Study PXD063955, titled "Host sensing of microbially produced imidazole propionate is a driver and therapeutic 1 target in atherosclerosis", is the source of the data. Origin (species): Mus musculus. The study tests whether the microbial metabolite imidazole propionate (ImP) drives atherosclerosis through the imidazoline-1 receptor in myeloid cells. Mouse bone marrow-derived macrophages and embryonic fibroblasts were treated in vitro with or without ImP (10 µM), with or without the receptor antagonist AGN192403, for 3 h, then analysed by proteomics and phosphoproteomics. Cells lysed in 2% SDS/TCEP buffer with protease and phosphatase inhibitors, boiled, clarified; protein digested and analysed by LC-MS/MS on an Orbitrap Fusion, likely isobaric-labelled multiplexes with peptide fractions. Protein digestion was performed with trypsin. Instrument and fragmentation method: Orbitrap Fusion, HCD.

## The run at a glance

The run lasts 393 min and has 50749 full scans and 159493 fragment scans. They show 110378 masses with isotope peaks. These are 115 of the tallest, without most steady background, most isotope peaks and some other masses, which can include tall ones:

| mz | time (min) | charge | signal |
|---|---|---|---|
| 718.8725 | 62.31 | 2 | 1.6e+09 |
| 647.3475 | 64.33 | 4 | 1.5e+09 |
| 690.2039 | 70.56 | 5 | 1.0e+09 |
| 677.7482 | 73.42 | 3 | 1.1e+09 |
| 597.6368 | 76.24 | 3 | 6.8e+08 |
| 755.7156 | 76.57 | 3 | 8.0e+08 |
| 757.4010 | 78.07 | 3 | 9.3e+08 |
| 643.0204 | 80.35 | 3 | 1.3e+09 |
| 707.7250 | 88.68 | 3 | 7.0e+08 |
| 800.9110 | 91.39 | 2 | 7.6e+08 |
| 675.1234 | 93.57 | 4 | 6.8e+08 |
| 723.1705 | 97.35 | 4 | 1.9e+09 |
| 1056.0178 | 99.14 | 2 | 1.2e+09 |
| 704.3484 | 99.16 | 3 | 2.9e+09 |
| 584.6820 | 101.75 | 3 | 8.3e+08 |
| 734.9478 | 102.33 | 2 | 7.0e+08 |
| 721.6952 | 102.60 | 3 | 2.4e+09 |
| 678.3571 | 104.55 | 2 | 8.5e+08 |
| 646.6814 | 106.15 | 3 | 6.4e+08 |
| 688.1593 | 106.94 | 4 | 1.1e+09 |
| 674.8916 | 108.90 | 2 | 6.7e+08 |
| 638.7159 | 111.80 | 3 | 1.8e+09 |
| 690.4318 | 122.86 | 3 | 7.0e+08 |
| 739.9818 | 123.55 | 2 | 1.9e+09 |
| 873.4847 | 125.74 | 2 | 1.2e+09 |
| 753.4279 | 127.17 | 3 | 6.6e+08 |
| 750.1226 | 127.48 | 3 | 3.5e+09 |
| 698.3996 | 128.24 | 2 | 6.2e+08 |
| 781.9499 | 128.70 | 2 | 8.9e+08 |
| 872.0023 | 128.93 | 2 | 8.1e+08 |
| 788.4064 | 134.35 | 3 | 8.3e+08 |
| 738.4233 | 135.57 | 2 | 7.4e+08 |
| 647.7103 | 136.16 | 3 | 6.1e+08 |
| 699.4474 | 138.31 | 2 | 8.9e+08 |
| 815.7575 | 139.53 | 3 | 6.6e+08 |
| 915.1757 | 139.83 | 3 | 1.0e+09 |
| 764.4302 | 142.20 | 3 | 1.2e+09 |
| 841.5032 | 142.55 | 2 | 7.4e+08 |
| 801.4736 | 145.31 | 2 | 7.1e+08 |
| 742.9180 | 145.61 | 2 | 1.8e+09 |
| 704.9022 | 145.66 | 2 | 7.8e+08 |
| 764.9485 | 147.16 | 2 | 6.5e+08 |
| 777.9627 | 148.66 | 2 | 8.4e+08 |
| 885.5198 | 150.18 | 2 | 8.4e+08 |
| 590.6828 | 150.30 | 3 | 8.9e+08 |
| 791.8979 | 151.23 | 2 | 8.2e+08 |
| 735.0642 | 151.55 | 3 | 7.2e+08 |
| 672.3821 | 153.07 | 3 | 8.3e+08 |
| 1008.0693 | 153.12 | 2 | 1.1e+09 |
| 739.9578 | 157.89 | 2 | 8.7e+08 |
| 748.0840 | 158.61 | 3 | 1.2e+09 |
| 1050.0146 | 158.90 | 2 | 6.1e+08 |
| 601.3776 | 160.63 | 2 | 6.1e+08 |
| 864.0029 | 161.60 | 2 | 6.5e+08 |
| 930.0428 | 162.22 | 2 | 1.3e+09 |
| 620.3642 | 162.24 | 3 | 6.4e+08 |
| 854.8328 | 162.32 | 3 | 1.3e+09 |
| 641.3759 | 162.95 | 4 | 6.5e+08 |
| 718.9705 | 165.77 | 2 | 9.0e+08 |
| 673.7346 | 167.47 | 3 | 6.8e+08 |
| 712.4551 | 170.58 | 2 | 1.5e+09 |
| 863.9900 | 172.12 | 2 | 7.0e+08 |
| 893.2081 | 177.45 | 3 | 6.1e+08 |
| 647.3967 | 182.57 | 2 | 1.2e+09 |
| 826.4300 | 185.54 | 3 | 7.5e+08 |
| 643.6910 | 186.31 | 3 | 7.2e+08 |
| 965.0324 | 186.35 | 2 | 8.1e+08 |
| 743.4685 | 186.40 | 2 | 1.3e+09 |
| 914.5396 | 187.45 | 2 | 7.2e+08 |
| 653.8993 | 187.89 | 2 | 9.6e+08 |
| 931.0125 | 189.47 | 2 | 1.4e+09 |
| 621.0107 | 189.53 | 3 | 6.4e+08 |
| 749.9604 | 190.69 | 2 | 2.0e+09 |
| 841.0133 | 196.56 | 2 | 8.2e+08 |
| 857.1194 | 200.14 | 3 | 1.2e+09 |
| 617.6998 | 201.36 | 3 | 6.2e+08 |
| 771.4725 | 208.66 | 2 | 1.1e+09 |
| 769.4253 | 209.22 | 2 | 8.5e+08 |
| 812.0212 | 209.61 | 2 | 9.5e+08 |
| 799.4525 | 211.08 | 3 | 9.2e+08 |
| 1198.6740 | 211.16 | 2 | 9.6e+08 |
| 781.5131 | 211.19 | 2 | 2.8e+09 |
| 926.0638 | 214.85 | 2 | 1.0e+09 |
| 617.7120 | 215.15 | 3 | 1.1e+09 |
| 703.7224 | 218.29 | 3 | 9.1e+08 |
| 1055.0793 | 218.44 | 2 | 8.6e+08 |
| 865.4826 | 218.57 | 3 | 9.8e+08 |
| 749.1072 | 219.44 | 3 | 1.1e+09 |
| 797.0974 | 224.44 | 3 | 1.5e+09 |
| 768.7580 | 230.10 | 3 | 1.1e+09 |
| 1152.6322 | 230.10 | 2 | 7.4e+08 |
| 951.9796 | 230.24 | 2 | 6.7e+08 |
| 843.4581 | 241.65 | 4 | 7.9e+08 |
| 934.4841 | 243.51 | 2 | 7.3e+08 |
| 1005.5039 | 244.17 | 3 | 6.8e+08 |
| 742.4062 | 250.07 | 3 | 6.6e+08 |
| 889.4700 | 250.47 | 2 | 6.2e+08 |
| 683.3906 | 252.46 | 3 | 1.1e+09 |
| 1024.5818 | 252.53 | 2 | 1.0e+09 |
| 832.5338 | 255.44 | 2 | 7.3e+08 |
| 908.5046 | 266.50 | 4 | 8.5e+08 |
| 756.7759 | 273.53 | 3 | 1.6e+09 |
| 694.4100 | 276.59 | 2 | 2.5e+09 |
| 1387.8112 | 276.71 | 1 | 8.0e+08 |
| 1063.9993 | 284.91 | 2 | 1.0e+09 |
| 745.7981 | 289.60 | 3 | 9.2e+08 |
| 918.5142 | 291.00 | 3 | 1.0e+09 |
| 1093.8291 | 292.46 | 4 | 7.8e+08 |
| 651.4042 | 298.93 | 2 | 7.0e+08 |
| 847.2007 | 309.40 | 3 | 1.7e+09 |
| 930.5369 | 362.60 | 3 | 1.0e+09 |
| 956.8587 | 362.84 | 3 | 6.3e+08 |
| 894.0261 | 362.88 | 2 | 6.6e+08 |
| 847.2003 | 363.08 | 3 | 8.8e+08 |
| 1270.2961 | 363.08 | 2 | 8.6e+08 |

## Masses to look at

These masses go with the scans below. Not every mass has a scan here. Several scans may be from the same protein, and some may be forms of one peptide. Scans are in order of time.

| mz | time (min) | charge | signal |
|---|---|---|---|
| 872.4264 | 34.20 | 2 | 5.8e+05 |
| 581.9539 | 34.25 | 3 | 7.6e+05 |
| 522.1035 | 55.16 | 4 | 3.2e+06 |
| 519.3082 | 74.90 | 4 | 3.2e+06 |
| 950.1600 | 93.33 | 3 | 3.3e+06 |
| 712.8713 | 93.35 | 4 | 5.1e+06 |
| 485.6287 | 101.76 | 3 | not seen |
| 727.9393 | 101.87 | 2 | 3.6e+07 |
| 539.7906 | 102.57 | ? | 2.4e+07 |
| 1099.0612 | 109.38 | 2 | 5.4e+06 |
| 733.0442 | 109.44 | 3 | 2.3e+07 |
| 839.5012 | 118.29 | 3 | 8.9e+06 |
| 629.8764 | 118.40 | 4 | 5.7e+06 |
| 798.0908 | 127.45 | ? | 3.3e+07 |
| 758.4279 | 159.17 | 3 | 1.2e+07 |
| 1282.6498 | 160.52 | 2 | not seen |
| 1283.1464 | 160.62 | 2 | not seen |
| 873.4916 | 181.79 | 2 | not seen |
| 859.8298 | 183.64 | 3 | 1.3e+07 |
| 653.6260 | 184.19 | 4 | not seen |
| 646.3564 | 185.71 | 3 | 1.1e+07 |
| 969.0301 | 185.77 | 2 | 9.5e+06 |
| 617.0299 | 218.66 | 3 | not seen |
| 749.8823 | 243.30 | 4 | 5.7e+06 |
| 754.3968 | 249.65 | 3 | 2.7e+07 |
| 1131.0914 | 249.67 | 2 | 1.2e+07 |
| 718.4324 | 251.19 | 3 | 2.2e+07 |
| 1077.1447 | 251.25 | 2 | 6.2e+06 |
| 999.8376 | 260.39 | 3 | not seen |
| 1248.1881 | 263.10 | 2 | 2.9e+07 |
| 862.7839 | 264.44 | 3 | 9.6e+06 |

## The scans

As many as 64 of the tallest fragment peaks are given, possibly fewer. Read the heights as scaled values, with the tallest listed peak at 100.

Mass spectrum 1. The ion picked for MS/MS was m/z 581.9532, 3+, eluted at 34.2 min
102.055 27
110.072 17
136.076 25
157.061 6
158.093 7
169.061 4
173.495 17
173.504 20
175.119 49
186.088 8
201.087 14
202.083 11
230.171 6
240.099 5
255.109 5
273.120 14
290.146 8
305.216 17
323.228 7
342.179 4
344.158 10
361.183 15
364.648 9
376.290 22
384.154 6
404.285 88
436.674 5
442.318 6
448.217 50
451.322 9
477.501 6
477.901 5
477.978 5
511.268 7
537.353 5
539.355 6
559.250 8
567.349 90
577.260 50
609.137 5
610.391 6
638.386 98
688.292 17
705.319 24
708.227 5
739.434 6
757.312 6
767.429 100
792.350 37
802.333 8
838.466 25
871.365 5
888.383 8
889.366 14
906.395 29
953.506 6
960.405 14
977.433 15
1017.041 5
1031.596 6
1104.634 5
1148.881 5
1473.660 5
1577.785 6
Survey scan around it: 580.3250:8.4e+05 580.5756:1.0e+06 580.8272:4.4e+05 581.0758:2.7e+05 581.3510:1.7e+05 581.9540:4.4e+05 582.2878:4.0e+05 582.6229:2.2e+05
Matched peaks: 175.119 is y1 +R, 290.146 is y2 +D, 361.183 is y3 +A, 448.217 is y4 +S, 577.260 is y5 +E, 705.319 is y6 +Q, 792.350 is y7 +S, 906.395 is y8 +N, 977.433 is y9 +A, 404.285 is b1 +[+304.2071]-V, 567.349 is b2 +Y, 638.386 is b3 +A, 767.429 is b4 +E, 838.466 is b5 +A, 158.093 is y1-NH3, 273.120 is y2-NH3, 344.158 is y3-NH3, 559.250 is y5-H2O, 688.292 is y6-NH3, 888.383 is y8-H2O, 889.366 is y8-NH3, 960.405 is y9-NH3, 376.290 is a1, 539.355 is a2, 610.391 is a3, 739.434 is a4, 186.088 is int AN, 201.087 is int AE, 202.083 is int NS, 102.055 is E immonium, 136.076 is Y immonium, 305.216 is whole tag
Putative IDs:
- [+304.2071]-VYAEANSQESADR (99%)

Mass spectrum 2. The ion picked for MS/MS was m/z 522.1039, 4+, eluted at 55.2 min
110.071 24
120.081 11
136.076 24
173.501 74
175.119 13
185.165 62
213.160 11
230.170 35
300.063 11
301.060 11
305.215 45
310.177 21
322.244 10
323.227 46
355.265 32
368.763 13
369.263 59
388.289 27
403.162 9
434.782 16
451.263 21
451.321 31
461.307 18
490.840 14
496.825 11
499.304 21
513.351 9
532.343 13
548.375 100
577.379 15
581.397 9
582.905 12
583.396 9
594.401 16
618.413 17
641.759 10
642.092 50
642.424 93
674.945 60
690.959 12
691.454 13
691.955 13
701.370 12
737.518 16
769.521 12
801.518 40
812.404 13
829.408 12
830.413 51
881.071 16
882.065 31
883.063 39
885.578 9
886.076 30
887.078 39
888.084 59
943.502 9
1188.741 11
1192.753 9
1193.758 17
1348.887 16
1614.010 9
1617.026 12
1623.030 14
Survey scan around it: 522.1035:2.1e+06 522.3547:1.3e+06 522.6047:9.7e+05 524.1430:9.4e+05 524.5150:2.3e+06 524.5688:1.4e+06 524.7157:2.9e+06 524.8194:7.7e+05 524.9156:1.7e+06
Matched peaks: 451.321 is y1 +K[+304.2071], 548.375 is y2 +P, 490.840 is y3++ +K[+304.2071], 582.905 is y5++ +AL, 1348.887 is y7 +PS, 674.945 is y7++, 737.518 is b1 +[+304.2071]-K[+304.2071], 369.263 is b1++, 461.307 is b3++ +PS, 496.825 is b4++ +A, 769.521 is b6++ +LK[+304.2071], 513.351 is b6+++, 801.518 is int PSALK[+304.2071], 305.215 is whole tag
Putative IDs:
- [+304.2071]-K[+304.2071]PSALK[+304.2071]PK[+304.2071] (99%)

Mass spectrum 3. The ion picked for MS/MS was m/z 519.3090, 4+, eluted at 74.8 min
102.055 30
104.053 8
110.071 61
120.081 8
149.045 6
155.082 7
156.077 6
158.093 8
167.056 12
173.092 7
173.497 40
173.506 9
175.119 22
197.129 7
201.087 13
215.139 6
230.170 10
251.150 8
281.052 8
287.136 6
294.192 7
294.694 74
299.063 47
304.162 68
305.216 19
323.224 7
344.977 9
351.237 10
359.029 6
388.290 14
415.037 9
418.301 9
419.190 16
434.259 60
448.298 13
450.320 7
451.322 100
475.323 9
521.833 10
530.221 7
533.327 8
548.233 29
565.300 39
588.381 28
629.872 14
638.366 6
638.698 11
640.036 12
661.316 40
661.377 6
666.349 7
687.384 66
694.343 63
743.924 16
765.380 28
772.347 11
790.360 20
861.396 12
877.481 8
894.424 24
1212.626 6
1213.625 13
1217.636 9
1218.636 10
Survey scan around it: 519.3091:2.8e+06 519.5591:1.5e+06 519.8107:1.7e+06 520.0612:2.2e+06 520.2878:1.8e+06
Matched peaks: 451.322 is y1 +K[+304.2071], 588.381 is y2 +H, 294.694 is y2++, 351.237 is y3++ +L, 448.298 is b3++ +[+304.2071]-K[+304.2071]GT, 521.833 is b4++ +F, 629.872 is b6++ +TD, 687.384 is b7++ +D, 743.924 is b8++ +L, 110.071 is H immonium, 120.081 is F immonium, 305.216 is whole tag
Putative IDs:
- [+304.2071]-K[+304.2071]GTFTDDLHK[+304.2071] (99%)
Likely co-fragmented peptide: [+304.2071]-EMEAELEDER (3+), giving 175.119 is y1, 304.162 is y2, 419.190 is y3, 548.233 is y4, 565.300 is b2, 661.316 is y5, 694.343 is b3, 765.380 is b4, 790.360 is y6, 861.396 is y7, 894.424 is b5

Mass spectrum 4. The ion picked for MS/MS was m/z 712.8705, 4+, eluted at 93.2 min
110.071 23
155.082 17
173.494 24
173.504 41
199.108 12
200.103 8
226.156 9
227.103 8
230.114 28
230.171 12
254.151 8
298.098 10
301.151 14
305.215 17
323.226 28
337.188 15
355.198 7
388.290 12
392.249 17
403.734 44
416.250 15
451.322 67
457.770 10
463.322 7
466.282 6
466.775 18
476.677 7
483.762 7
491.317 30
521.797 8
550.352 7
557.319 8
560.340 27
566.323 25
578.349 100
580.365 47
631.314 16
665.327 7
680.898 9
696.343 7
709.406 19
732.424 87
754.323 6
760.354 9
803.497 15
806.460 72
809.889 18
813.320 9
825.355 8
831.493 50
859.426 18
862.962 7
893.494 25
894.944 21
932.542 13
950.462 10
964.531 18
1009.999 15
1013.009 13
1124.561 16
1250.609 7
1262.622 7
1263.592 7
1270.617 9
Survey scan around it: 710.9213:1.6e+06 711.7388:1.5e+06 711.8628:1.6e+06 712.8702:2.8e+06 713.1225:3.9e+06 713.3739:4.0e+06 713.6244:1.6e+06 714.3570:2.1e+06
Matched peaks: 451.322 is y1 +K[+304.2071], 580.365 is y2 +E, 709.406 is y3 +E, 806.460 is y4 +P, 403.734 is y4++, 893.494 is y5 +S, 964.531 is y6 +A, 1124.561 is y7 +C[+57.0215], 631.314 is y8++ +H, 760.354 is y10++ +EE, 809.889 is y11++ +V, 859.426 is y12++ +V, 894.944 is y13++ +A, 392.249 is b1 +[+304.2071]-S, 491.317 is b2 +V, 578.349 is b3 +S, 732.424 is b5 +PG, 831.493 is b6 +V, 932.542 is b7 +T, 862.962 is b14++, 950.462 is y14-NH3++, 560.340 is b3-H2O, 1013.009 is b17-H2O++, 463.322 is a2, 550.352 is a3, 803.497 is a6, 155.082 is int PG, 199.108 is int PE-CO, 200.103 is int QA, 227.103 is int PE, 230.114 is int TQ, 254.151 is int PGV, 298.098 is int HC[+57.0215], 301.151 is int TQA, 355.198 is int PGVT, 110.071 is H immonium, 305.215 is whole tag
Putative IDs:
- [+304.2071]-SVSPGVTQAVVEEHC[+57.0215]ASPEEK[+304.2071] (99%)

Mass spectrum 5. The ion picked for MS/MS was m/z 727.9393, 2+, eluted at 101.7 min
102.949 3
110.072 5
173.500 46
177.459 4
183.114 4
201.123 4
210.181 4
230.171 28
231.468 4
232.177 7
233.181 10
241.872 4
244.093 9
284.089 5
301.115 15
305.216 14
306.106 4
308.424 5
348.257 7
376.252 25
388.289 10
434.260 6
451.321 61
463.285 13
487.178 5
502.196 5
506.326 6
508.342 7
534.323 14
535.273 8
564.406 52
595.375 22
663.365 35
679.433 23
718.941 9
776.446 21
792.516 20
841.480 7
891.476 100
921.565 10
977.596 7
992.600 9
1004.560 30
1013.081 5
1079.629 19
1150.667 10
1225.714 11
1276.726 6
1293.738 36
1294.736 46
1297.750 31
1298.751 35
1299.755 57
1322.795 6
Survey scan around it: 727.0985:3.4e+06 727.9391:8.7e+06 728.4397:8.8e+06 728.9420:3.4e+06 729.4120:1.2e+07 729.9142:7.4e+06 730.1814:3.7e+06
Matched peaks: 451.321 is y1 +K[+304.2071], 564.406 is y2 +I, 679.433 is y3 +D, 792.516 is y4 +L, 921.565 is y5 +E, 992.600 is y6 +A, 1079.629 is y7 +S, 376.252 is b1 +[+304.2071]-A, 463.285 is b2 +S, 534.323 is b3 +A, 663.365 is b4 +E, 776.446 is b5 +L, 891.476 is b6 +D, 1004.560 is b7 +I, 348.257 is a1, 506.326 is a3, 718.941 is p-H2O++, 305.216 is whole tag
Putative IDs:
- [+304.2071]-ASAELDIK[+304.2071] (99%)

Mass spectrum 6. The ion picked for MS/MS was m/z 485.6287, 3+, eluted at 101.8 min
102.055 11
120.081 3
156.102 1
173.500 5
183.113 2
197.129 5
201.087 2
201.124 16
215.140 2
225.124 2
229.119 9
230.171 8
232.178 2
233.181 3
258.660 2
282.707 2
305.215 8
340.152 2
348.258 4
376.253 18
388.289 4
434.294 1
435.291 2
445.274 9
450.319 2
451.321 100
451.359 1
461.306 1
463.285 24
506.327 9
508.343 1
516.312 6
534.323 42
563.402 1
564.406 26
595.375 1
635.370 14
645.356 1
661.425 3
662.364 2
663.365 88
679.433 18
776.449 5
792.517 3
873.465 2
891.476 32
The same neutral mass as scan 5, in a different charge state and at about the same time. Shared peaks include that scan's b3, b4, b5, b6, y1, y2, y3 and y4.
Matched peaks: 451.321 is y1 +K[+304.2071], 564.406 is y2 +I, 282.707 is y2++, 679.433 is y3 +D, 792.517 is y4 +L, 376.253 is b1 +[+304.2071]-A, 463.285 is b2 +S, 534.323 is b3 +A, 663.365 is b4 +E, 776.449 is b5 +L, 891.476 is b6 +D, 434.294 is y1-NH3, 661.425 is y3-H2O, 445.274 is b2-H2O, 516.312 is b3-H2O, 645.356 is b4-H2O, 873.465 is b6-H2O, 348.258 is a1, 435.291 is a2, 506.327 is a3, 635.370 is a4, 201.087 is int AE, 201.124 is int LD-CO, 229.119 is int LD, 102.055 is E immonium, 305.215 is whole tag
Putative IDs:
- [+304.2071]-ASAELDIK[+304.2071] (99%)

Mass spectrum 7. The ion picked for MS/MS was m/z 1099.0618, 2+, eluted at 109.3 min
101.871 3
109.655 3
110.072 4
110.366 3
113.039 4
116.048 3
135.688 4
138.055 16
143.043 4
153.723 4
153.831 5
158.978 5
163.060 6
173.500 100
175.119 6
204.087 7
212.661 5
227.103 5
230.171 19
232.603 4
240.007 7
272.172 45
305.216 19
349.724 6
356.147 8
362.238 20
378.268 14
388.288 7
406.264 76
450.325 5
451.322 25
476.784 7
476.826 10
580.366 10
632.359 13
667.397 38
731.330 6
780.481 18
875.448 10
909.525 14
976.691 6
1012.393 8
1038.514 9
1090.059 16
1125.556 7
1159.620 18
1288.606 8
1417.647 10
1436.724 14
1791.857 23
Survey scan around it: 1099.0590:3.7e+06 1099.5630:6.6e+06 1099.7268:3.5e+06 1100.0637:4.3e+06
Matched peaks: 451.322 is y1 +K[+304.2071], 580.366 is y2 +E, 667.397 is y3 +S, 780.481 is y4 +I, 909.525 is y5 +E, 1159.620 is y7 +SY, 1436.724 is y10 +GGY, 1791.857 is y13 +PEE, 406.264 is b1 +[+304.2071]-T, 632.359 is b3 +PE, 875.448 is b6 +EGG, 1038.514 is b7 +Y, 1288.606 is b9 +SY, 1417.647 is b10 +E, 378.268 is a1, 1090.059 is p-H2O++, 227.103 is int PE, 356.147 is int PEE, 305.216 is whole tag
Putative IDs:
- [+304.2071]-TPEEGGYSYEISEK[+304.2071] (99%)

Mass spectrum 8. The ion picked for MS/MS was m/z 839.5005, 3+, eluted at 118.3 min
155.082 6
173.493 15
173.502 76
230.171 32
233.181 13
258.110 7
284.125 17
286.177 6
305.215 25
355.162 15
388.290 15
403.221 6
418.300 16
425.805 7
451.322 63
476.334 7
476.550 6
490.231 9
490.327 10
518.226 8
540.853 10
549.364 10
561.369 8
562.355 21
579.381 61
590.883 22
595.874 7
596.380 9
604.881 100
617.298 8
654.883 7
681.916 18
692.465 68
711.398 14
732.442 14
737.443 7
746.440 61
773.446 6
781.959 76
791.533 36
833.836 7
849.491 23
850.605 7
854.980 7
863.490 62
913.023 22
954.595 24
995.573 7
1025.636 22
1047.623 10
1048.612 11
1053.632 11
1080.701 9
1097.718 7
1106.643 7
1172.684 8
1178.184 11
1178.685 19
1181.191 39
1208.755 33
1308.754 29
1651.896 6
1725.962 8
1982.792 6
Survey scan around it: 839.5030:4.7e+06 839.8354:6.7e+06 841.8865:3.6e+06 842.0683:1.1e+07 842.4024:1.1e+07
Matched peaks: 451.322 is y1 +K[+304.2071], 579.381 is y2 +Q, 692.465 is y3 +I, 791.533 is y4 +V, 954.595 is y5 +Y, 1025.636 is y6 +A, 1308.754 is y9 +PGE, 654.883 is y9++, 418.300 is b1 +[+304.2071]-L, 850.605 is b2 +K[+304.2071], 425.805 is b2++, 490.327 is b3++ +E, 1080.701 is b4 +T, 540.853 is b4++, 1208.755 is b5 +Q, 604.881 is b5++, 681.916 is b7++ +PG, 746.440 is b8++ +E, 781.959 is b9++ +A, 1725.962 is b10 +Y, 863.490 is b10++, 913.023 is b11++ +V, 561.369 is y2-H2O, 562.355 is y2-NH3, 595.874 is b5-H2O++, 773.446 is b9-NH3++, 854.980 is b10-NH3++, 833.836 is p-NH3+++, 155.082 is int PG, 258.110 is int GEA, 284.125 is int PGE, 355.162 is int PGEA, 518.226 is int PGEAY, 617.298 is int PGEAYV, 305.215 is whole tag, 596.380 is b5-H2O++ M+1
Putative IDs:
- [+304.2071]-LK[+304.2071]ETQPGEAYVIQK[+304.2071] (99%)

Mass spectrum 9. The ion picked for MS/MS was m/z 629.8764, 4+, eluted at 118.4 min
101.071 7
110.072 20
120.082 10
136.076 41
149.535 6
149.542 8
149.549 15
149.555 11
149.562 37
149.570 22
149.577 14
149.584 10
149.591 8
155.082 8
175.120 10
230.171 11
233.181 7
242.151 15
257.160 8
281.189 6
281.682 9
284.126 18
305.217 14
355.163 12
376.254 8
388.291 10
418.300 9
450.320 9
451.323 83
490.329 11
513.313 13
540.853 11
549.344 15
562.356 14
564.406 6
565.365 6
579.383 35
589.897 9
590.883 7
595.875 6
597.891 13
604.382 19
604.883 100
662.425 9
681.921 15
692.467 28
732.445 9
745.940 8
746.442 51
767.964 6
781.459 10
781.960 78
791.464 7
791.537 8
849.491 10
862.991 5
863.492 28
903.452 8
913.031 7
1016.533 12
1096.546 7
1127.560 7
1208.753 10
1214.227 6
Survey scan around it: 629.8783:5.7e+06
The same neutral mass as scan 8, in a different charge state and at about the same time. Shared peaks include scan 8's b8++, b9++, b10++, b11++, y1, y2, y3 and y4.
Matched peaks: 451.323 is y1 +K[+304.2071], 579.383 is y2 +Q, 692.467 is y3 +I, 791.537 is y4 +V, 418.300 is b1 +[+304.2071]-L, 490.329 is b3++ +K[+304.2071]E, 540.853 is b4++ +T, 1208.753 is b5 +Q, 604.883 is b5++, 681.921 is b7++ +PG, 746.442 is b8++ +E, 781.960 is b9++ +A, 863.492 is b10++ +Y, 913.031 is b11++ +V, 562.356 is y2-NH3, 281.682 is y2-NH3++, 595.875 is b5-H2O++, 155.082 is int PG, 242.151 is int IQ, 284.126 is int PGE, 355.163 is int PGEA, 791.464 is int K[+304.2071]ETQ, 101.071 is Q immonium, 136.076 is Y immonium, 305.217 is whole tag
Putative IDs:
- [+304.2071]-LK[+304.2071]ETQPGEAYVIQK[+304.2071] (99%)

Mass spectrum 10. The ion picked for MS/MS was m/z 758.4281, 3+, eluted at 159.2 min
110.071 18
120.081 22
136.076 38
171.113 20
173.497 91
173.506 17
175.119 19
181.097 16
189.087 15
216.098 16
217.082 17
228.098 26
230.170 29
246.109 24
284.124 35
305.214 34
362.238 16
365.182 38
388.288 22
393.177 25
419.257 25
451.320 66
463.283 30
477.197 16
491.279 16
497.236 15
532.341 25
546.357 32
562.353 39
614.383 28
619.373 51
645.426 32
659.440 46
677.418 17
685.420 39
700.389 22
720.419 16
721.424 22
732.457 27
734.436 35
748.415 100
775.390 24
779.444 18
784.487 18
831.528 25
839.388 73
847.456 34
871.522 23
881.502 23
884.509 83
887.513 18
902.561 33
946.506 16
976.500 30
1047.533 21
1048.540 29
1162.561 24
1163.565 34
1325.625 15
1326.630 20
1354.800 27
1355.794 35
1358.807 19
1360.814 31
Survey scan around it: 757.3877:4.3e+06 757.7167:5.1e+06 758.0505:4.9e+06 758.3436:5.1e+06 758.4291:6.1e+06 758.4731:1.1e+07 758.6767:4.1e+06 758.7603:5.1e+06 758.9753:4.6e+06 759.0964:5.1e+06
Matched peaks: 451.320 is y1 +K[+304.2071], 677.418 is y3 +PE, 734.436 is y4 +G, 881.502 is y5 +F, 779.444 is y8++ +K[+304.2071]ED, 884.509 is y10++ +PI, 189.087 is b2 +ST, 246.109 is b3 +G, 393.177 is b4 +F, 847.456 is b13++, 562.353 is y2-H2O, 228.098 is b3-H2O, 365.182 is a4, 284.124 is int GPE, 887.513 is int PIK[+304.2071]ED, 120.081 is F immonium, 305.214 is whole tag
Putative IDs:
- STGFIPIK[+304.2071]EDFGPEK[+304.2071] (99%)

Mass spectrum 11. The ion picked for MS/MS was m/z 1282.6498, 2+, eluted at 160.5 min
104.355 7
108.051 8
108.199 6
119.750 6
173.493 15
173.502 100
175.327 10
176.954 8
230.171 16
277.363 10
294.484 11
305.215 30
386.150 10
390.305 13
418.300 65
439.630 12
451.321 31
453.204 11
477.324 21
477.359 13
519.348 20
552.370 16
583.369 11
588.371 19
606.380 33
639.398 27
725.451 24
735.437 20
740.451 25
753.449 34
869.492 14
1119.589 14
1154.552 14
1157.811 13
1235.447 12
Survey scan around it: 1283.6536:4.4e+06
Matched peaks: 451.321 is y1 +K[+304.2071], 552.370 is y2 +T, 639.398 is y3 +S, 740.451 is y4 +T, 869.492 is y5 +E, 1119.589 is y7 +SY, 418.300 is b1 +[+304.2071]-I, 519.348 is b2 +T, 606.380 is b3 +S, 753.449 is b4 +F, 588.371 is b3-H2O, 735.437 is b4-H2O, 390.305 is a1, 725.451 is a4, 305.215 is whole tag
Putative IDs:
- [+304.2071]-ITSFPESESYSYETSTK[+304.2071] (99%)

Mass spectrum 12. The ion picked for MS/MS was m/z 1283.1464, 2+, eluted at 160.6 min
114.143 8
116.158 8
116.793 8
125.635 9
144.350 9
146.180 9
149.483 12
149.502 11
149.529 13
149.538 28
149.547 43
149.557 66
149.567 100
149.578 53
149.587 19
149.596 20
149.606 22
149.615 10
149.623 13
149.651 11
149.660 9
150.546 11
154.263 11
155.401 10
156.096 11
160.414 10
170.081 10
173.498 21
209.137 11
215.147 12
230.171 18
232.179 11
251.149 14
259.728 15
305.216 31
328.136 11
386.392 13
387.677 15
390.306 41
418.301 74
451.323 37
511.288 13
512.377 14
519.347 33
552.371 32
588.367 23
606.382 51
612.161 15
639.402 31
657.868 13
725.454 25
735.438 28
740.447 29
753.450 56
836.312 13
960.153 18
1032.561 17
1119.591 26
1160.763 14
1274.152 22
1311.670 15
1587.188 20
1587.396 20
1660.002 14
Matched peaks: 451.323 is y1 +K[+304.2071], 552.371 is y2 +T, 639.402 is y3 +S, 740.447 is y4 +T, 1032.561 is y6 +YE, 1119.591 is y7 +S, 418.301 is b1 +[+304.2071]-I, 519.347 is b2 +T, 606.382 is b3 +S, 753.450 is b4 +F, 588.367 is b3-H2O, 735.438 is b4-H2O, 390.306 is a1, 725.454 is a4, 1274.152 is p-NH3++, 305.216 is whole tag
Putative IDs:
- [+304.2071]-ITSFPESESYSYETSTK[+304.2071] at M+1 (99%)

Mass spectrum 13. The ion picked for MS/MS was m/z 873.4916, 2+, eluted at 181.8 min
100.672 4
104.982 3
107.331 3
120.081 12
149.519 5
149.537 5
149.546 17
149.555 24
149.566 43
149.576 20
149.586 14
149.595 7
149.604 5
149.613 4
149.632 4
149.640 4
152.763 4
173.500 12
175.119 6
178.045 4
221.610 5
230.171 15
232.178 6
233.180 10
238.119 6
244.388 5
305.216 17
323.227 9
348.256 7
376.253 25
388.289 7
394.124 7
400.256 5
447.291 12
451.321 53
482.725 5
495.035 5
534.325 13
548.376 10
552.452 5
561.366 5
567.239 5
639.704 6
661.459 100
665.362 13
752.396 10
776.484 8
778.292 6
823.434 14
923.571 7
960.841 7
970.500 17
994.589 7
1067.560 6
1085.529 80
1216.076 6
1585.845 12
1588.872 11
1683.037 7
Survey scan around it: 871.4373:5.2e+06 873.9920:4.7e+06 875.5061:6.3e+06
Matched peaks: 451.321 is y1 +K[+304.2071], 661.459 is y3 +PL, 776.484 is y4 +D, 994.589 is y6 +AF, 376.253 is b1 +[+304.2071]-A, 447.291 is b2 +A, 534.325 is b3 +S, 665.362 is b4 +M, 752.396 is b5 +S, 823.434 is b6 +A, 970.500 is b7 +F, 1085.529 is b8 +D, 348.256 is a1, 120.081 is F immonium, 305.216 is whole tag
Putative IDs:
- [+304.2071]-AASMSAFDPLK[+304.2071] (99%)

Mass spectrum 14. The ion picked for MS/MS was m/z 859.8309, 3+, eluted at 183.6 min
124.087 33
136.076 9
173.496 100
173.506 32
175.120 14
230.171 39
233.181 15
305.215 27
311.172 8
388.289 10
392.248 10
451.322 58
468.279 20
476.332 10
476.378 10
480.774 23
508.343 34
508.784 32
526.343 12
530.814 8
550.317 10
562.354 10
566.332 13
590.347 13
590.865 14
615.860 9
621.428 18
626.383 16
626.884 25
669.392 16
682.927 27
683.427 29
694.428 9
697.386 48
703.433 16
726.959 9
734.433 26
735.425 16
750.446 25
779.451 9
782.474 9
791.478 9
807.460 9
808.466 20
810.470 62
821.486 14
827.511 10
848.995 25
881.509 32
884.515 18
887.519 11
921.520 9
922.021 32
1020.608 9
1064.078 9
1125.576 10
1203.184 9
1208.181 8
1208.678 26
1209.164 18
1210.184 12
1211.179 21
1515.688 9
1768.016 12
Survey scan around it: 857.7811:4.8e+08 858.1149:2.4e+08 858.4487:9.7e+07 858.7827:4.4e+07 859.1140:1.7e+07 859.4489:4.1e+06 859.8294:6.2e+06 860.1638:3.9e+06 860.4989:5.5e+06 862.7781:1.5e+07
Compared with scan 10, the neutral mass is about 304.21 Da heavier. The peaks in common include that scan's y1, y4, y5, y8++ and y10++. Shifted by that mass: scan 10's b3 to 550.317, b4 to 697.386.
Matched peaks: 451.322 is y1 +K[+304.2071], 734.433 is y4 +GPE, 881.509 is y5 +F, 1125.576 is y7 +ED, 779.451 is y8++ +K[+304.2071], 1768.016 is y10 +PI, 884.515 is y10++, 392.248 is b1 +[+304.2071]-S, 550.317 is b3 +TG, 697.386 is b4 +F, 810.470 is b5 +I, 1020.608 is b7 +PI, 726.959 is b8++ +K[+304.2071], 791.478 is b9++ +E, 848.995 is b10++ +D, 1064.078 is b14++, 562.354 is y2-H2O, 782.474 is b9-H2O++, 669.392 is a4, 887.519 is int PIK[+304.2071]ED, 305.215 is whole tag
Putative IDs:
- [+304.2071]-STGFIPIK[+304.2071]EDFGPEK[+304.2071] (99%)

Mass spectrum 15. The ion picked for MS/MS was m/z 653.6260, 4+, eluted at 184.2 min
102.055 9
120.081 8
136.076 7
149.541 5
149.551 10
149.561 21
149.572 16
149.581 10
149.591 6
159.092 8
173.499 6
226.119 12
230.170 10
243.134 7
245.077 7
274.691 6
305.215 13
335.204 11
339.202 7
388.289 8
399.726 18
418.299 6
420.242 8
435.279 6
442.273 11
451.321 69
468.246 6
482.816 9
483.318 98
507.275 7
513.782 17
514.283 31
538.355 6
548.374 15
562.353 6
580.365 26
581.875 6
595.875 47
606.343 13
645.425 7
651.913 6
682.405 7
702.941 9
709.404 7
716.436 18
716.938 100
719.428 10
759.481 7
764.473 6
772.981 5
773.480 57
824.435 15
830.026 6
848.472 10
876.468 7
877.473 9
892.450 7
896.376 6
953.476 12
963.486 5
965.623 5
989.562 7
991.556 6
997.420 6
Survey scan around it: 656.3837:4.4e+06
Matched peaks: 451.321 is y1 +K[+304.2071], 580.365 is y2 +E, 709.404 is y3 +E, 824.435 is y4 +D, 953.476 is y5 +E, 420.242 is b1 +[+304.2071]-D, 965.623 is b3 +IK[+304.2071], 483.318 is b3++, 595.875 is b5++ +PQ, 716.938 is b7++ +LE, 773.480 is b8++ +L, 830.026 is b9++ +I, 562.353 is y2-H2O, 764.473 is b8-H2O++, 226.119 is int PQ, 243.134 is int LE, 245.077 is int ED, 339.202 is int PQL, 468.246 is int PQLE, 102.055 is E immonium, 305.215 is whole tag
Putative IDs:
- [+304.2071]-DIK[+304.2071]PQLELIEDEEK[+304.2071] (90%)

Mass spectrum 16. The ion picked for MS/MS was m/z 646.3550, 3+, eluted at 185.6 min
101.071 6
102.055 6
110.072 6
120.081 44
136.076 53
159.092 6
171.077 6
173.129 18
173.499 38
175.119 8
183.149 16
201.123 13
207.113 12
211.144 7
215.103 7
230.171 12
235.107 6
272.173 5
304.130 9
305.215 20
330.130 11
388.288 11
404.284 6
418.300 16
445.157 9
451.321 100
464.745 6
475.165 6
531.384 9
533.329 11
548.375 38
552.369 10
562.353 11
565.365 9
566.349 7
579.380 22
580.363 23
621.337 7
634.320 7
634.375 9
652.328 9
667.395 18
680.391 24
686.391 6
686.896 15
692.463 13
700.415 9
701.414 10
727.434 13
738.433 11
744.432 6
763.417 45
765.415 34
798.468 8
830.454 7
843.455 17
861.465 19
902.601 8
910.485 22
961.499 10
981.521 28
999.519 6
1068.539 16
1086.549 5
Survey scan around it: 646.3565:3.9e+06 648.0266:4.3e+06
Matched peaks: 451.321 is y1 +K[+304.2071], 580.363 is y2 +E, 667.395 is y3 +S, 738.433 is y4 +A, 652.328 is b3 +[+304.2071]-EMS, 765.415 is b4 +L, 999.519 is b6 +YA, 1086.549 is b7 +S, 562.353 is y2-H2O, 634.320 is b3-H2O, 1068.539 is b7-H2O, 102.055 is E immonium, 136.076 is Y immonium, 305.215 is whole tag
Putative IDs:
- [+304.2071]-EMSLYASLASEK[+304.2071] (99%)

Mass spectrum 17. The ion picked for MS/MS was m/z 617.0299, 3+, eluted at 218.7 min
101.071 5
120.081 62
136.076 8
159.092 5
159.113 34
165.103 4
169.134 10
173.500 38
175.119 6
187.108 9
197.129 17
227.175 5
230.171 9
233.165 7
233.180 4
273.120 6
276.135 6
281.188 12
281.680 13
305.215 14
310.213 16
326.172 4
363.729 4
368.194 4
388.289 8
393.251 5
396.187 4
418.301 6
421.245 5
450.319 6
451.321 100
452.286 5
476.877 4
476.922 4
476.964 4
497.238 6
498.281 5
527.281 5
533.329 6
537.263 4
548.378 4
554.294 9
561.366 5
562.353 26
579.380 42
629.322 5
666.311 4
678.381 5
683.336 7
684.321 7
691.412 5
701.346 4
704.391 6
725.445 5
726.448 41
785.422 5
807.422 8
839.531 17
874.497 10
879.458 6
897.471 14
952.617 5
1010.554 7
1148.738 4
Matched peaks: 451.321 is y1 +K[+304.2071], 579.380 is y2 +Q, 726.448 is y3 +F, 363.729 is y3++, 839.531 is y4 +L, 952.617 is y5 +I, 1148.738 is y7 +PV, 187.108 is b2 +SV, 701.346 is b7, 897.471 is b9 +PV, 1010.554 is b10 +I, 561.366 is y2-H2O, 562.353 is y2-NH3, 281.680 is y2-NH3++, 554.294 is b6-H2O, 683.336 is b7-H2O, 684.321 is b7-NH3, 879.458 is b9-H2O, 159.113 is a2, 169.134 is int PV-CO, 197.129 is int PV, 227.175 is int IL, 273.120 is int GNT, 276.135 is int FQ, 310.213 is int PVI, 326.172 is int EPV, 101.071 is Q immonium, 120.081 is F immonium, 305.215 is whole tag
Putative IDs:
- SVGNTIEPVILFQK[+304.2071] (99%)

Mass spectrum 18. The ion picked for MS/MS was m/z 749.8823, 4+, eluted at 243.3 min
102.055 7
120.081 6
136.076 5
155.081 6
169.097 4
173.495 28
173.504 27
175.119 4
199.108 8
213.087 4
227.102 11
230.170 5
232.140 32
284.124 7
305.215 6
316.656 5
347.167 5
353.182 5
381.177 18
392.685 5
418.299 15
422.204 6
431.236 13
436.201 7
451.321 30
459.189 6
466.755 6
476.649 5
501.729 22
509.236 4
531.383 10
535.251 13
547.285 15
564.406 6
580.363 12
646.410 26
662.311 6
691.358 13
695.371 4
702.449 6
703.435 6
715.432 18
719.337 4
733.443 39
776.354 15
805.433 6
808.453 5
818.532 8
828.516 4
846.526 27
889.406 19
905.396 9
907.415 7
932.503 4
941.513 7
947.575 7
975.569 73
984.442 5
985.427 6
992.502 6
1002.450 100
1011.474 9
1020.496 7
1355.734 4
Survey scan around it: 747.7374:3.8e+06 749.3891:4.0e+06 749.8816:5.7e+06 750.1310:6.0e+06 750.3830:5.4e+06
Matched peaks: 175.119 is y1 +R, 232.140 is y2 +G, 347.167 is y3 +D, 547.285 is y5 +TV, 662.311 is y6 +D, 776.354 is y7 +N, 905.396 is y8 +E, 1002.450 is y9 +P, 501.729 is y9++, 1011.474 is y20++, 418.299 is b1 +[+304.2071]-L, 531.383 is b2 +L, 646.410 is b3 +D, 733.443 is b4 +S, 846.526 is b5 +L, 975.569 is b6 +E, 1355.734 is b10, 984.442 is y9-H2O, 985.427 is y9-NH3, 715.432 is b4-H2O, 828.516 is b5-H2O, 818.532 is a5, 947.575 is a6, 155.081 is int PG, 199.108 is int EP-CO, 227.102 is int EP, 284.124 is int PGE, 381.177 is int EPPG, 535.251 is int PPGEPG, 102.055 is E immonium, 305.215 is whole tag
Putative IDs:
- [+304.2071]-LLDSLEPPGEPGPSTSIPENDTVDGR (99%)

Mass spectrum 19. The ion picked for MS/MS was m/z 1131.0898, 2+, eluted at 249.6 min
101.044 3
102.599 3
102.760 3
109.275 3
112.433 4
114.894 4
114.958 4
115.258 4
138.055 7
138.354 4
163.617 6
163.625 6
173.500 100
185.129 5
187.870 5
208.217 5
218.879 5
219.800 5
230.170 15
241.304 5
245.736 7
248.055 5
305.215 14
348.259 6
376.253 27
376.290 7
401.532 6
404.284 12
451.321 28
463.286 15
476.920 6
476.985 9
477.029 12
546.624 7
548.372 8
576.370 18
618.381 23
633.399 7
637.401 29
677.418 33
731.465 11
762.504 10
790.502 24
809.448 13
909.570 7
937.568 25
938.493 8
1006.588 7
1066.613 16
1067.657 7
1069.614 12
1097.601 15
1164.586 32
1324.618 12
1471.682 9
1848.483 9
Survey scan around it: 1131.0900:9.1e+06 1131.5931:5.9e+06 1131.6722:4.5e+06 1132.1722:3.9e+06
Matched peaks: 451.321 is y1 +K[+304.2071], 637.401 is y2 +W, 809.448 is y4 +GD, 938.493 is y5 +E, 1164.586 is y7 +PE, 1324.618 is y8 +C[+57.0215], 1471.682 is y9 +F, 376.253 is b1 +[+304.2071]-A, 463.286 is b2 +S, 576.370 is b3 +L, 677.418 is b4 +T, 790.502 is b5 +L, 937.568 is b6 +F, 1097.601 is b7 +C[+57.0215], 348.259 is a1, 548.372 is a3, 762.504 is a5, 909.570 is a6, 1069.614 is a7, 305.215 is whole tag
Putative IDs:
- [+304.2071]-ASLTLFC[+57.0215]PEEGDWK[+304.2071] (99%)

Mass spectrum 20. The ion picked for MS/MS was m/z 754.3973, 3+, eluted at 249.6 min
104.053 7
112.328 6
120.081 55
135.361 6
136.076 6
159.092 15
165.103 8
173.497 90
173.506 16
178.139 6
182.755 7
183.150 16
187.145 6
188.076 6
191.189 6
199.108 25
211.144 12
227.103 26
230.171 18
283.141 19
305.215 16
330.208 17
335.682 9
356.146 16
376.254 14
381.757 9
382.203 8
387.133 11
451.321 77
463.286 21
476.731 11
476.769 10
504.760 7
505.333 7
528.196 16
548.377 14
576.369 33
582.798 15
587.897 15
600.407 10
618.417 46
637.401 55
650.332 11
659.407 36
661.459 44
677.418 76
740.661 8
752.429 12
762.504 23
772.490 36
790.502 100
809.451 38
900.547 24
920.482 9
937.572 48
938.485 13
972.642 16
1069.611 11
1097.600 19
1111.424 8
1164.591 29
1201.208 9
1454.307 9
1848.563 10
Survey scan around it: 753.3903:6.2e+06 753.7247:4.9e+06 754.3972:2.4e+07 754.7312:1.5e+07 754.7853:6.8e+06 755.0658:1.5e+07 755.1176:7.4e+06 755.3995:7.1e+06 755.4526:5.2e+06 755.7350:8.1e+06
The same neutral mass as scan 19, at another charge and at about the same time. Shared peaks include scan 19's b5, b6, b7, y1, y2, y4, y5 and y7.
Matched peaks: 451.321 is y1 +K[+304.2071], 637.401 is y2 +W, 752.429 is y3 +D, 809.451 is y4 +G, 938.485 is y5 +E, 1164.591 is y7 +PE, 582.798 is y7++, 376.254 is b1 +[+304.2071]-A, 463.286 is b2 +S, 576.369 is b3 +L, 677.418 is b4 +T, 790.502 is b5 +L, 937.572 is b6 +F, 1097.600 is b7 +C[+57.0215], 920.482 is y5-H2O, 659.407 is b4-H2O, 772.490 is b5-H2O, 548.377 is a3, 1069.611 is a7, 199.108 is int PE-CO, 227.103 is int PE, 356.146 is int PEE, 387.133 is int C[+57.0215]PE, 528.196 is int PEEGD, 120.081 is F immonium, 159.092 is W immonium, 305.215 is whole tag
Putative IDs:
- [+304.2071]-ASLTLFC[+57.0215]PEEGDWK[+304.2071] (99%)
Likely co-fragmented peptide: [+304.2071]-ISLPGQMTGTPITPLK[+304.2071] (3+), giving 505.333 is b2, 618.417 is b3, 661.459 is y3, 762.504 is y4, 900.547 is b6, 972.642 is y6

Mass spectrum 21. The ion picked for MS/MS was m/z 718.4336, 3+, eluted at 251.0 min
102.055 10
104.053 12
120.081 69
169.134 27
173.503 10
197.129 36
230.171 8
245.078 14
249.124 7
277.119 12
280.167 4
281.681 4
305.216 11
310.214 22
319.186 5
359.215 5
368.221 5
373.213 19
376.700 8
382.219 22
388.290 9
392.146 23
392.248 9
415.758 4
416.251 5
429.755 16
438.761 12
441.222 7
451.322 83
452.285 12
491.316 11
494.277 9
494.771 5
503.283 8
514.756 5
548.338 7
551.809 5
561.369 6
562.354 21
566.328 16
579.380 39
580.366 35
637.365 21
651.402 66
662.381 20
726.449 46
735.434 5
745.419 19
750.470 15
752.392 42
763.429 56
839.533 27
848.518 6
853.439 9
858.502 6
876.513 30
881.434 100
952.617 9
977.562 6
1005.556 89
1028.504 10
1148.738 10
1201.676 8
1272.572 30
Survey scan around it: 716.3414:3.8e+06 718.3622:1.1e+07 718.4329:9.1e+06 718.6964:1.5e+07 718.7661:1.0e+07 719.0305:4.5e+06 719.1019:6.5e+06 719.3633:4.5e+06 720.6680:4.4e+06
Against scan 17, this peptide measures about 304.21 Da heavier. Recurring here: scan 17's y1, y2, y3, y4, y5 and y7. Shifted by that mass: scan 17's b2 to 491.316, b7 to 1005.556, b9 to 1201.676.
Matched peaks: 451.322 is y1 +K[+304.2071], 579.380 is y2 +Q, 726.449 is y3 +F, 839.533 is y4 +L, 952.617 is y5 +I, 1148.738 is y7 +PV, 392.248 is b1 +[+304.2071]-S, 491.316 is b2 +V, 548.338 is b3 +G, 662.381 is b4 +N, 763.429 is b5 +T, 876.513 is b6 +I, 1005.556 is b7 +E, 1201.676 is b9 +PV, 561.369 is y2-H2O, 562.354 is y2-NH3, 281.681 is y2-NH3++, 745.419 is b5-H2O, 858.502 is b6-H2O, 735.434 is a5, 848.518 is a6, 977.562 is a7, 169.134 is int PV-CO, 197.129 is int PV, 310.214 is int PVI, 102.055 is E immonium, 120.081 is F immonium, 305.216 is whole tag
Putative IDs:
- [+304.2071]-SVGNTIEPVILFQK[+304.2071] (99%)
Likely co-fragmented peptide: [+304.2071]-FNADEFEDMVAEK[+304.2071] (3+), giving 566.328 is b2, 580.366 is y2, 637.365 is b3, 651.402 is y3, 750.470 is y4, 752.392 is b4, 881.434 is b5, 1028.504 is b6, 1272.572 is b8

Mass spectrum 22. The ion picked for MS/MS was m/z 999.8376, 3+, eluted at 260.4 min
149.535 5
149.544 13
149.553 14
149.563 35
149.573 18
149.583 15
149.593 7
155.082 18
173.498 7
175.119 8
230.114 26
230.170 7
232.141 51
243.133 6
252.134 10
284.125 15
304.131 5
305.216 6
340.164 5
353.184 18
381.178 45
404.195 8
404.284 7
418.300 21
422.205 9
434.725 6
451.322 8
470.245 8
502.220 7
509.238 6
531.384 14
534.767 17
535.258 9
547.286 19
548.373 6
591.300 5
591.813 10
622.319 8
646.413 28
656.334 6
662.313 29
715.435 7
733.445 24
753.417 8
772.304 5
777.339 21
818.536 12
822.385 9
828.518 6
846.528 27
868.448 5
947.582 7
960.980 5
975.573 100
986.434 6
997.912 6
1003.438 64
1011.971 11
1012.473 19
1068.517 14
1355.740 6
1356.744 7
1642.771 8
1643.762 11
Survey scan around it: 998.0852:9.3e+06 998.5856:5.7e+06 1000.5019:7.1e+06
Against scan 18, the neutral mass is about 0.99 Da heavier. Recurring here: scan 18's b4, b5, b6, b10, y1, y2, y5 and y6. Moved by the same mass, divided by the ion's charge: that scan's y7 to 777.339, y9 to 1003.438, y9++ to 502.220, y20++ to 1011.971.
Matched peaks: 175.119 is y1 +R, 232.141 is y2 +G, 547.286 is y5 +TVD, 662.313 is y6 +D, 777.339 is y7 +N[+0.9840], 1003.438 is y9 +PE, 502.220 is y9++, 1642.771 is y16, 1011.971 is y20++, 418.300 is b1 +[+304.2071]-L, 531.384 is b2 +L, 646.413 is b3 +D, 733.445 is b4 +S, 846.528 is b5 +L, 975.573 is b6 +E, 1355.740 is b10, 715.435 is b4-H2O, 828.518 is b5-H2O, 818.536 is a5, 947.582 is a6, 155.082 is int PG, 243.133 is int LE, 252.134 is int PPG, 284.125 is int PGE, 381.178 is int EPPG, 305.216 is whole tag, 1012.473 is y20++ M+1, 1356.744 is b10 M+1, 1643.762 is y16 M+1
Putative IDs:
- [+304.2071]-LLDSLEPPGEPGPSTSIPEN[+0.9840]DTVDGR (99%)

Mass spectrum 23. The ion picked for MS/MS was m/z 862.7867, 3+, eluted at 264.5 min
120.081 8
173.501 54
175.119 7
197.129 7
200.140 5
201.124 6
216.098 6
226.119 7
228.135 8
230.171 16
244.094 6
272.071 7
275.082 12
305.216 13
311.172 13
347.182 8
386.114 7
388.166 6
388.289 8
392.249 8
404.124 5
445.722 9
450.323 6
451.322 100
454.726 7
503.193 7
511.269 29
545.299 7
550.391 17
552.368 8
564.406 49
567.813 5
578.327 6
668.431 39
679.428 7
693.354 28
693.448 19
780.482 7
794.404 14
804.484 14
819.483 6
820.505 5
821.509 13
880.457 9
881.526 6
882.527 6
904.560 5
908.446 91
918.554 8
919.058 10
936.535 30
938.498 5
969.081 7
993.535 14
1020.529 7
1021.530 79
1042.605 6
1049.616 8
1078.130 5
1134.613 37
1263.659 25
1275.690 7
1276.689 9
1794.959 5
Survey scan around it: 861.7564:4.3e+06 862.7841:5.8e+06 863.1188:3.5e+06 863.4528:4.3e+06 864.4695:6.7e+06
Matched peaks: 451.322 is y1 +K[+304.2071], 564.406 is y2 +L, 693.448 is y3 +E, 821.509 is y4 +Q, 936.535 is y5 +D, 1049.616 is y6 +L, 392.249 is b1 +[+304.2071]-S, 578.327 is b2 +W, 693.354 is b3 +D, 794.404 is b4 +T, 908.446 is b5 +N, 1021.530 is b6 +L, 1134.613 is b7 +I, 1263.659 is b8 +E, 804.484 is y4-NH3, 938.498 is y13-H2O++, 880.457 is a5, 993.535 is a6, 200.140 is int NL-CO, 216.098 is int TN, 228.135 is int NL, 244.094 is int DQ, 275.082 is int C[+57.0215]N, 386.114 is int EC[+57.0215]N-H2O, 388.166 is int C[+57.0215]NL, 404.124 is int EC[+57.0215]N, 503.193 is int C[+57.0215]NLD, 305.216 is whole tag
Putative IDs:
- [+304.2071]-SWDTNLIEC[+57.0215]NLDQELK[+304.2071] (99%)

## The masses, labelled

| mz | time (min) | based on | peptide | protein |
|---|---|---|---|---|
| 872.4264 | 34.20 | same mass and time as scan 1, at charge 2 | [+304.2071]-VYAEANSQESADR | Pgm3 |
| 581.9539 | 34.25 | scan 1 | [+304.2071]-VYAEANSQESADR | Pgm3 |
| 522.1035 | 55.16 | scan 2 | [+304.2071]-K[+304.2071]PSALK[+304.2071]PK[+304.2071] | Map1b |
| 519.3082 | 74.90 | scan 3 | [+304.2071]-K[+304.2071]GTFTDDLHK[+304.2071] | Wnk1 (or a close relative) |
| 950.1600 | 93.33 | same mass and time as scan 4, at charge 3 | [+304.2071]-SVSPGVTQAVVEEHC[+57.0215]ASPEEK[+304.2071] | Map1b |
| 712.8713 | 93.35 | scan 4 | [+304.2071]-SVSPGVTQAVVEEHC[+57.0215]ASPEEK[+304.2071] | Map1b |
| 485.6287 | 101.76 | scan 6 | [+304.2071]-ASAELDIK[+304.2071] | Map1b |
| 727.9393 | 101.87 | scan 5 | [+304.2071]-ASAELDIK[+304.2071] | Map1b |
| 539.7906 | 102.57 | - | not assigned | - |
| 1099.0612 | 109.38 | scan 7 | [+304.2071]-TPEEGGYSYEISEK[+304.2071] | Map1b |
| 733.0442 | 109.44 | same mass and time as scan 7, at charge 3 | [+304.2071]-TPEEGGYSYEISEK[+304.2071] | Map1b |
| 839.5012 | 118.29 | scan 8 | [+304.2071]-LK[+304.2071]ETQPGEAYVIQK[+304.2071] | Map1b |
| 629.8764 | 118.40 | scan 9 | [+304.2071]-LK[+304.2071]ETQPGEAYVIQK[+304.2071] | Map1b |
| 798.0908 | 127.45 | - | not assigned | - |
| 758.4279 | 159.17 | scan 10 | STGFIPIK[+304.2071]EDFGPEK[+304.2071] | Map1b |
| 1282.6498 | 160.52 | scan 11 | [+304.2071]-ITSFPESESYSYETSTK[+304.2071] | Map1b |
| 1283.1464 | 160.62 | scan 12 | [+304.2071]-ITSFPESESYSYETSTK[+304.2071] at M+1 | Map1b |
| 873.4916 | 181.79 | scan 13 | [+304.2071]-AASMSAFDPLK[+304.2071] | Tfg |
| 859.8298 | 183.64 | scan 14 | [+304.2071]-STGFIPIK[+304.2071]EDFGPEK[+304.2071] | Map1b |
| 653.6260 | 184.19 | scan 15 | [+304.2071]-DIK[+304.2071]PQLELIEDEEK[+304.2071] | Map1b |
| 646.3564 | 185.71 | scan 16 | [+304.2071]-EMSLYASLASEK[+304.2071] | Map1b |
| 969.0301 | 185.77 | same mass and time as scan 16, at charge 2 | [+304.2071]-EMSLYASLASEK[+304.2071] | Map1b |
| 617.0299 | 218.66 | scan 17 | SVGNTIEPVILFQK[+304.2071] | Map1b |
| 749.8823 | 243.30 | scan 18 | [+304.2071]-LLDSLEPPGEPGPSTSIPENDTVDGR | Tfg |
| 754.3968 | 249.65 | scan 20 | [+304.2071]-ASLTLFC[+57.0215]PEEGDWK[+304.2071] | Map1b |
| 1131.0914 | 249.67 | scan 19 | [+304.2071]-ASLTLFC[+57.0215]PEEGDWK[+304.2071] | Map1b |
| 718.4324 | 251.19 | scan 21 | [+304.2071]-SVGNTIEPVILFQK[+304.2071] | Map1b |
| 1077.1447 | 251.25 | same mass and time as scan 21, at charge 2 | [+304.2071]-SVGNTIEPVILFQK[+304.2071] | Map1b |
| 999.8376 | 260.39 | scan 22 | [+304.2071]-LLDSLEPPGEPGPSTSIPEN[+0.9840]DTVDGR | Tfg |
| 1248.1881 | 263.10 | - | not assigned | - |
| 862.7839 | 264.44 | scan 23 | [+304.2071]-SWDTNLIEC[+57.0215]NLDQELK[+304.2071] | Map1b |

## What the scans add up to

- Scans 2, 4, 5, 6, 7, 8, 9, 10, 11, 12, 14, 15, 16, 17, 19, 20, 21 and 23: 12 peptides of Microtubule-associated protein 1B (Map1b, P14873). These scans cover residues 65-80, 184-197, 401-414, 748-755, 850-877, 1232-1239, 1291-1311, 1457-1471, 1754-1765, 1945-1958 and 2010-2026 of its 2464 residues.
- Scans 13, 18 and 22: 2 peptides of TFG protein (Tfg, Q9Z1A1). These scans cover residues 119-144 and 163-173 of its 397 residues.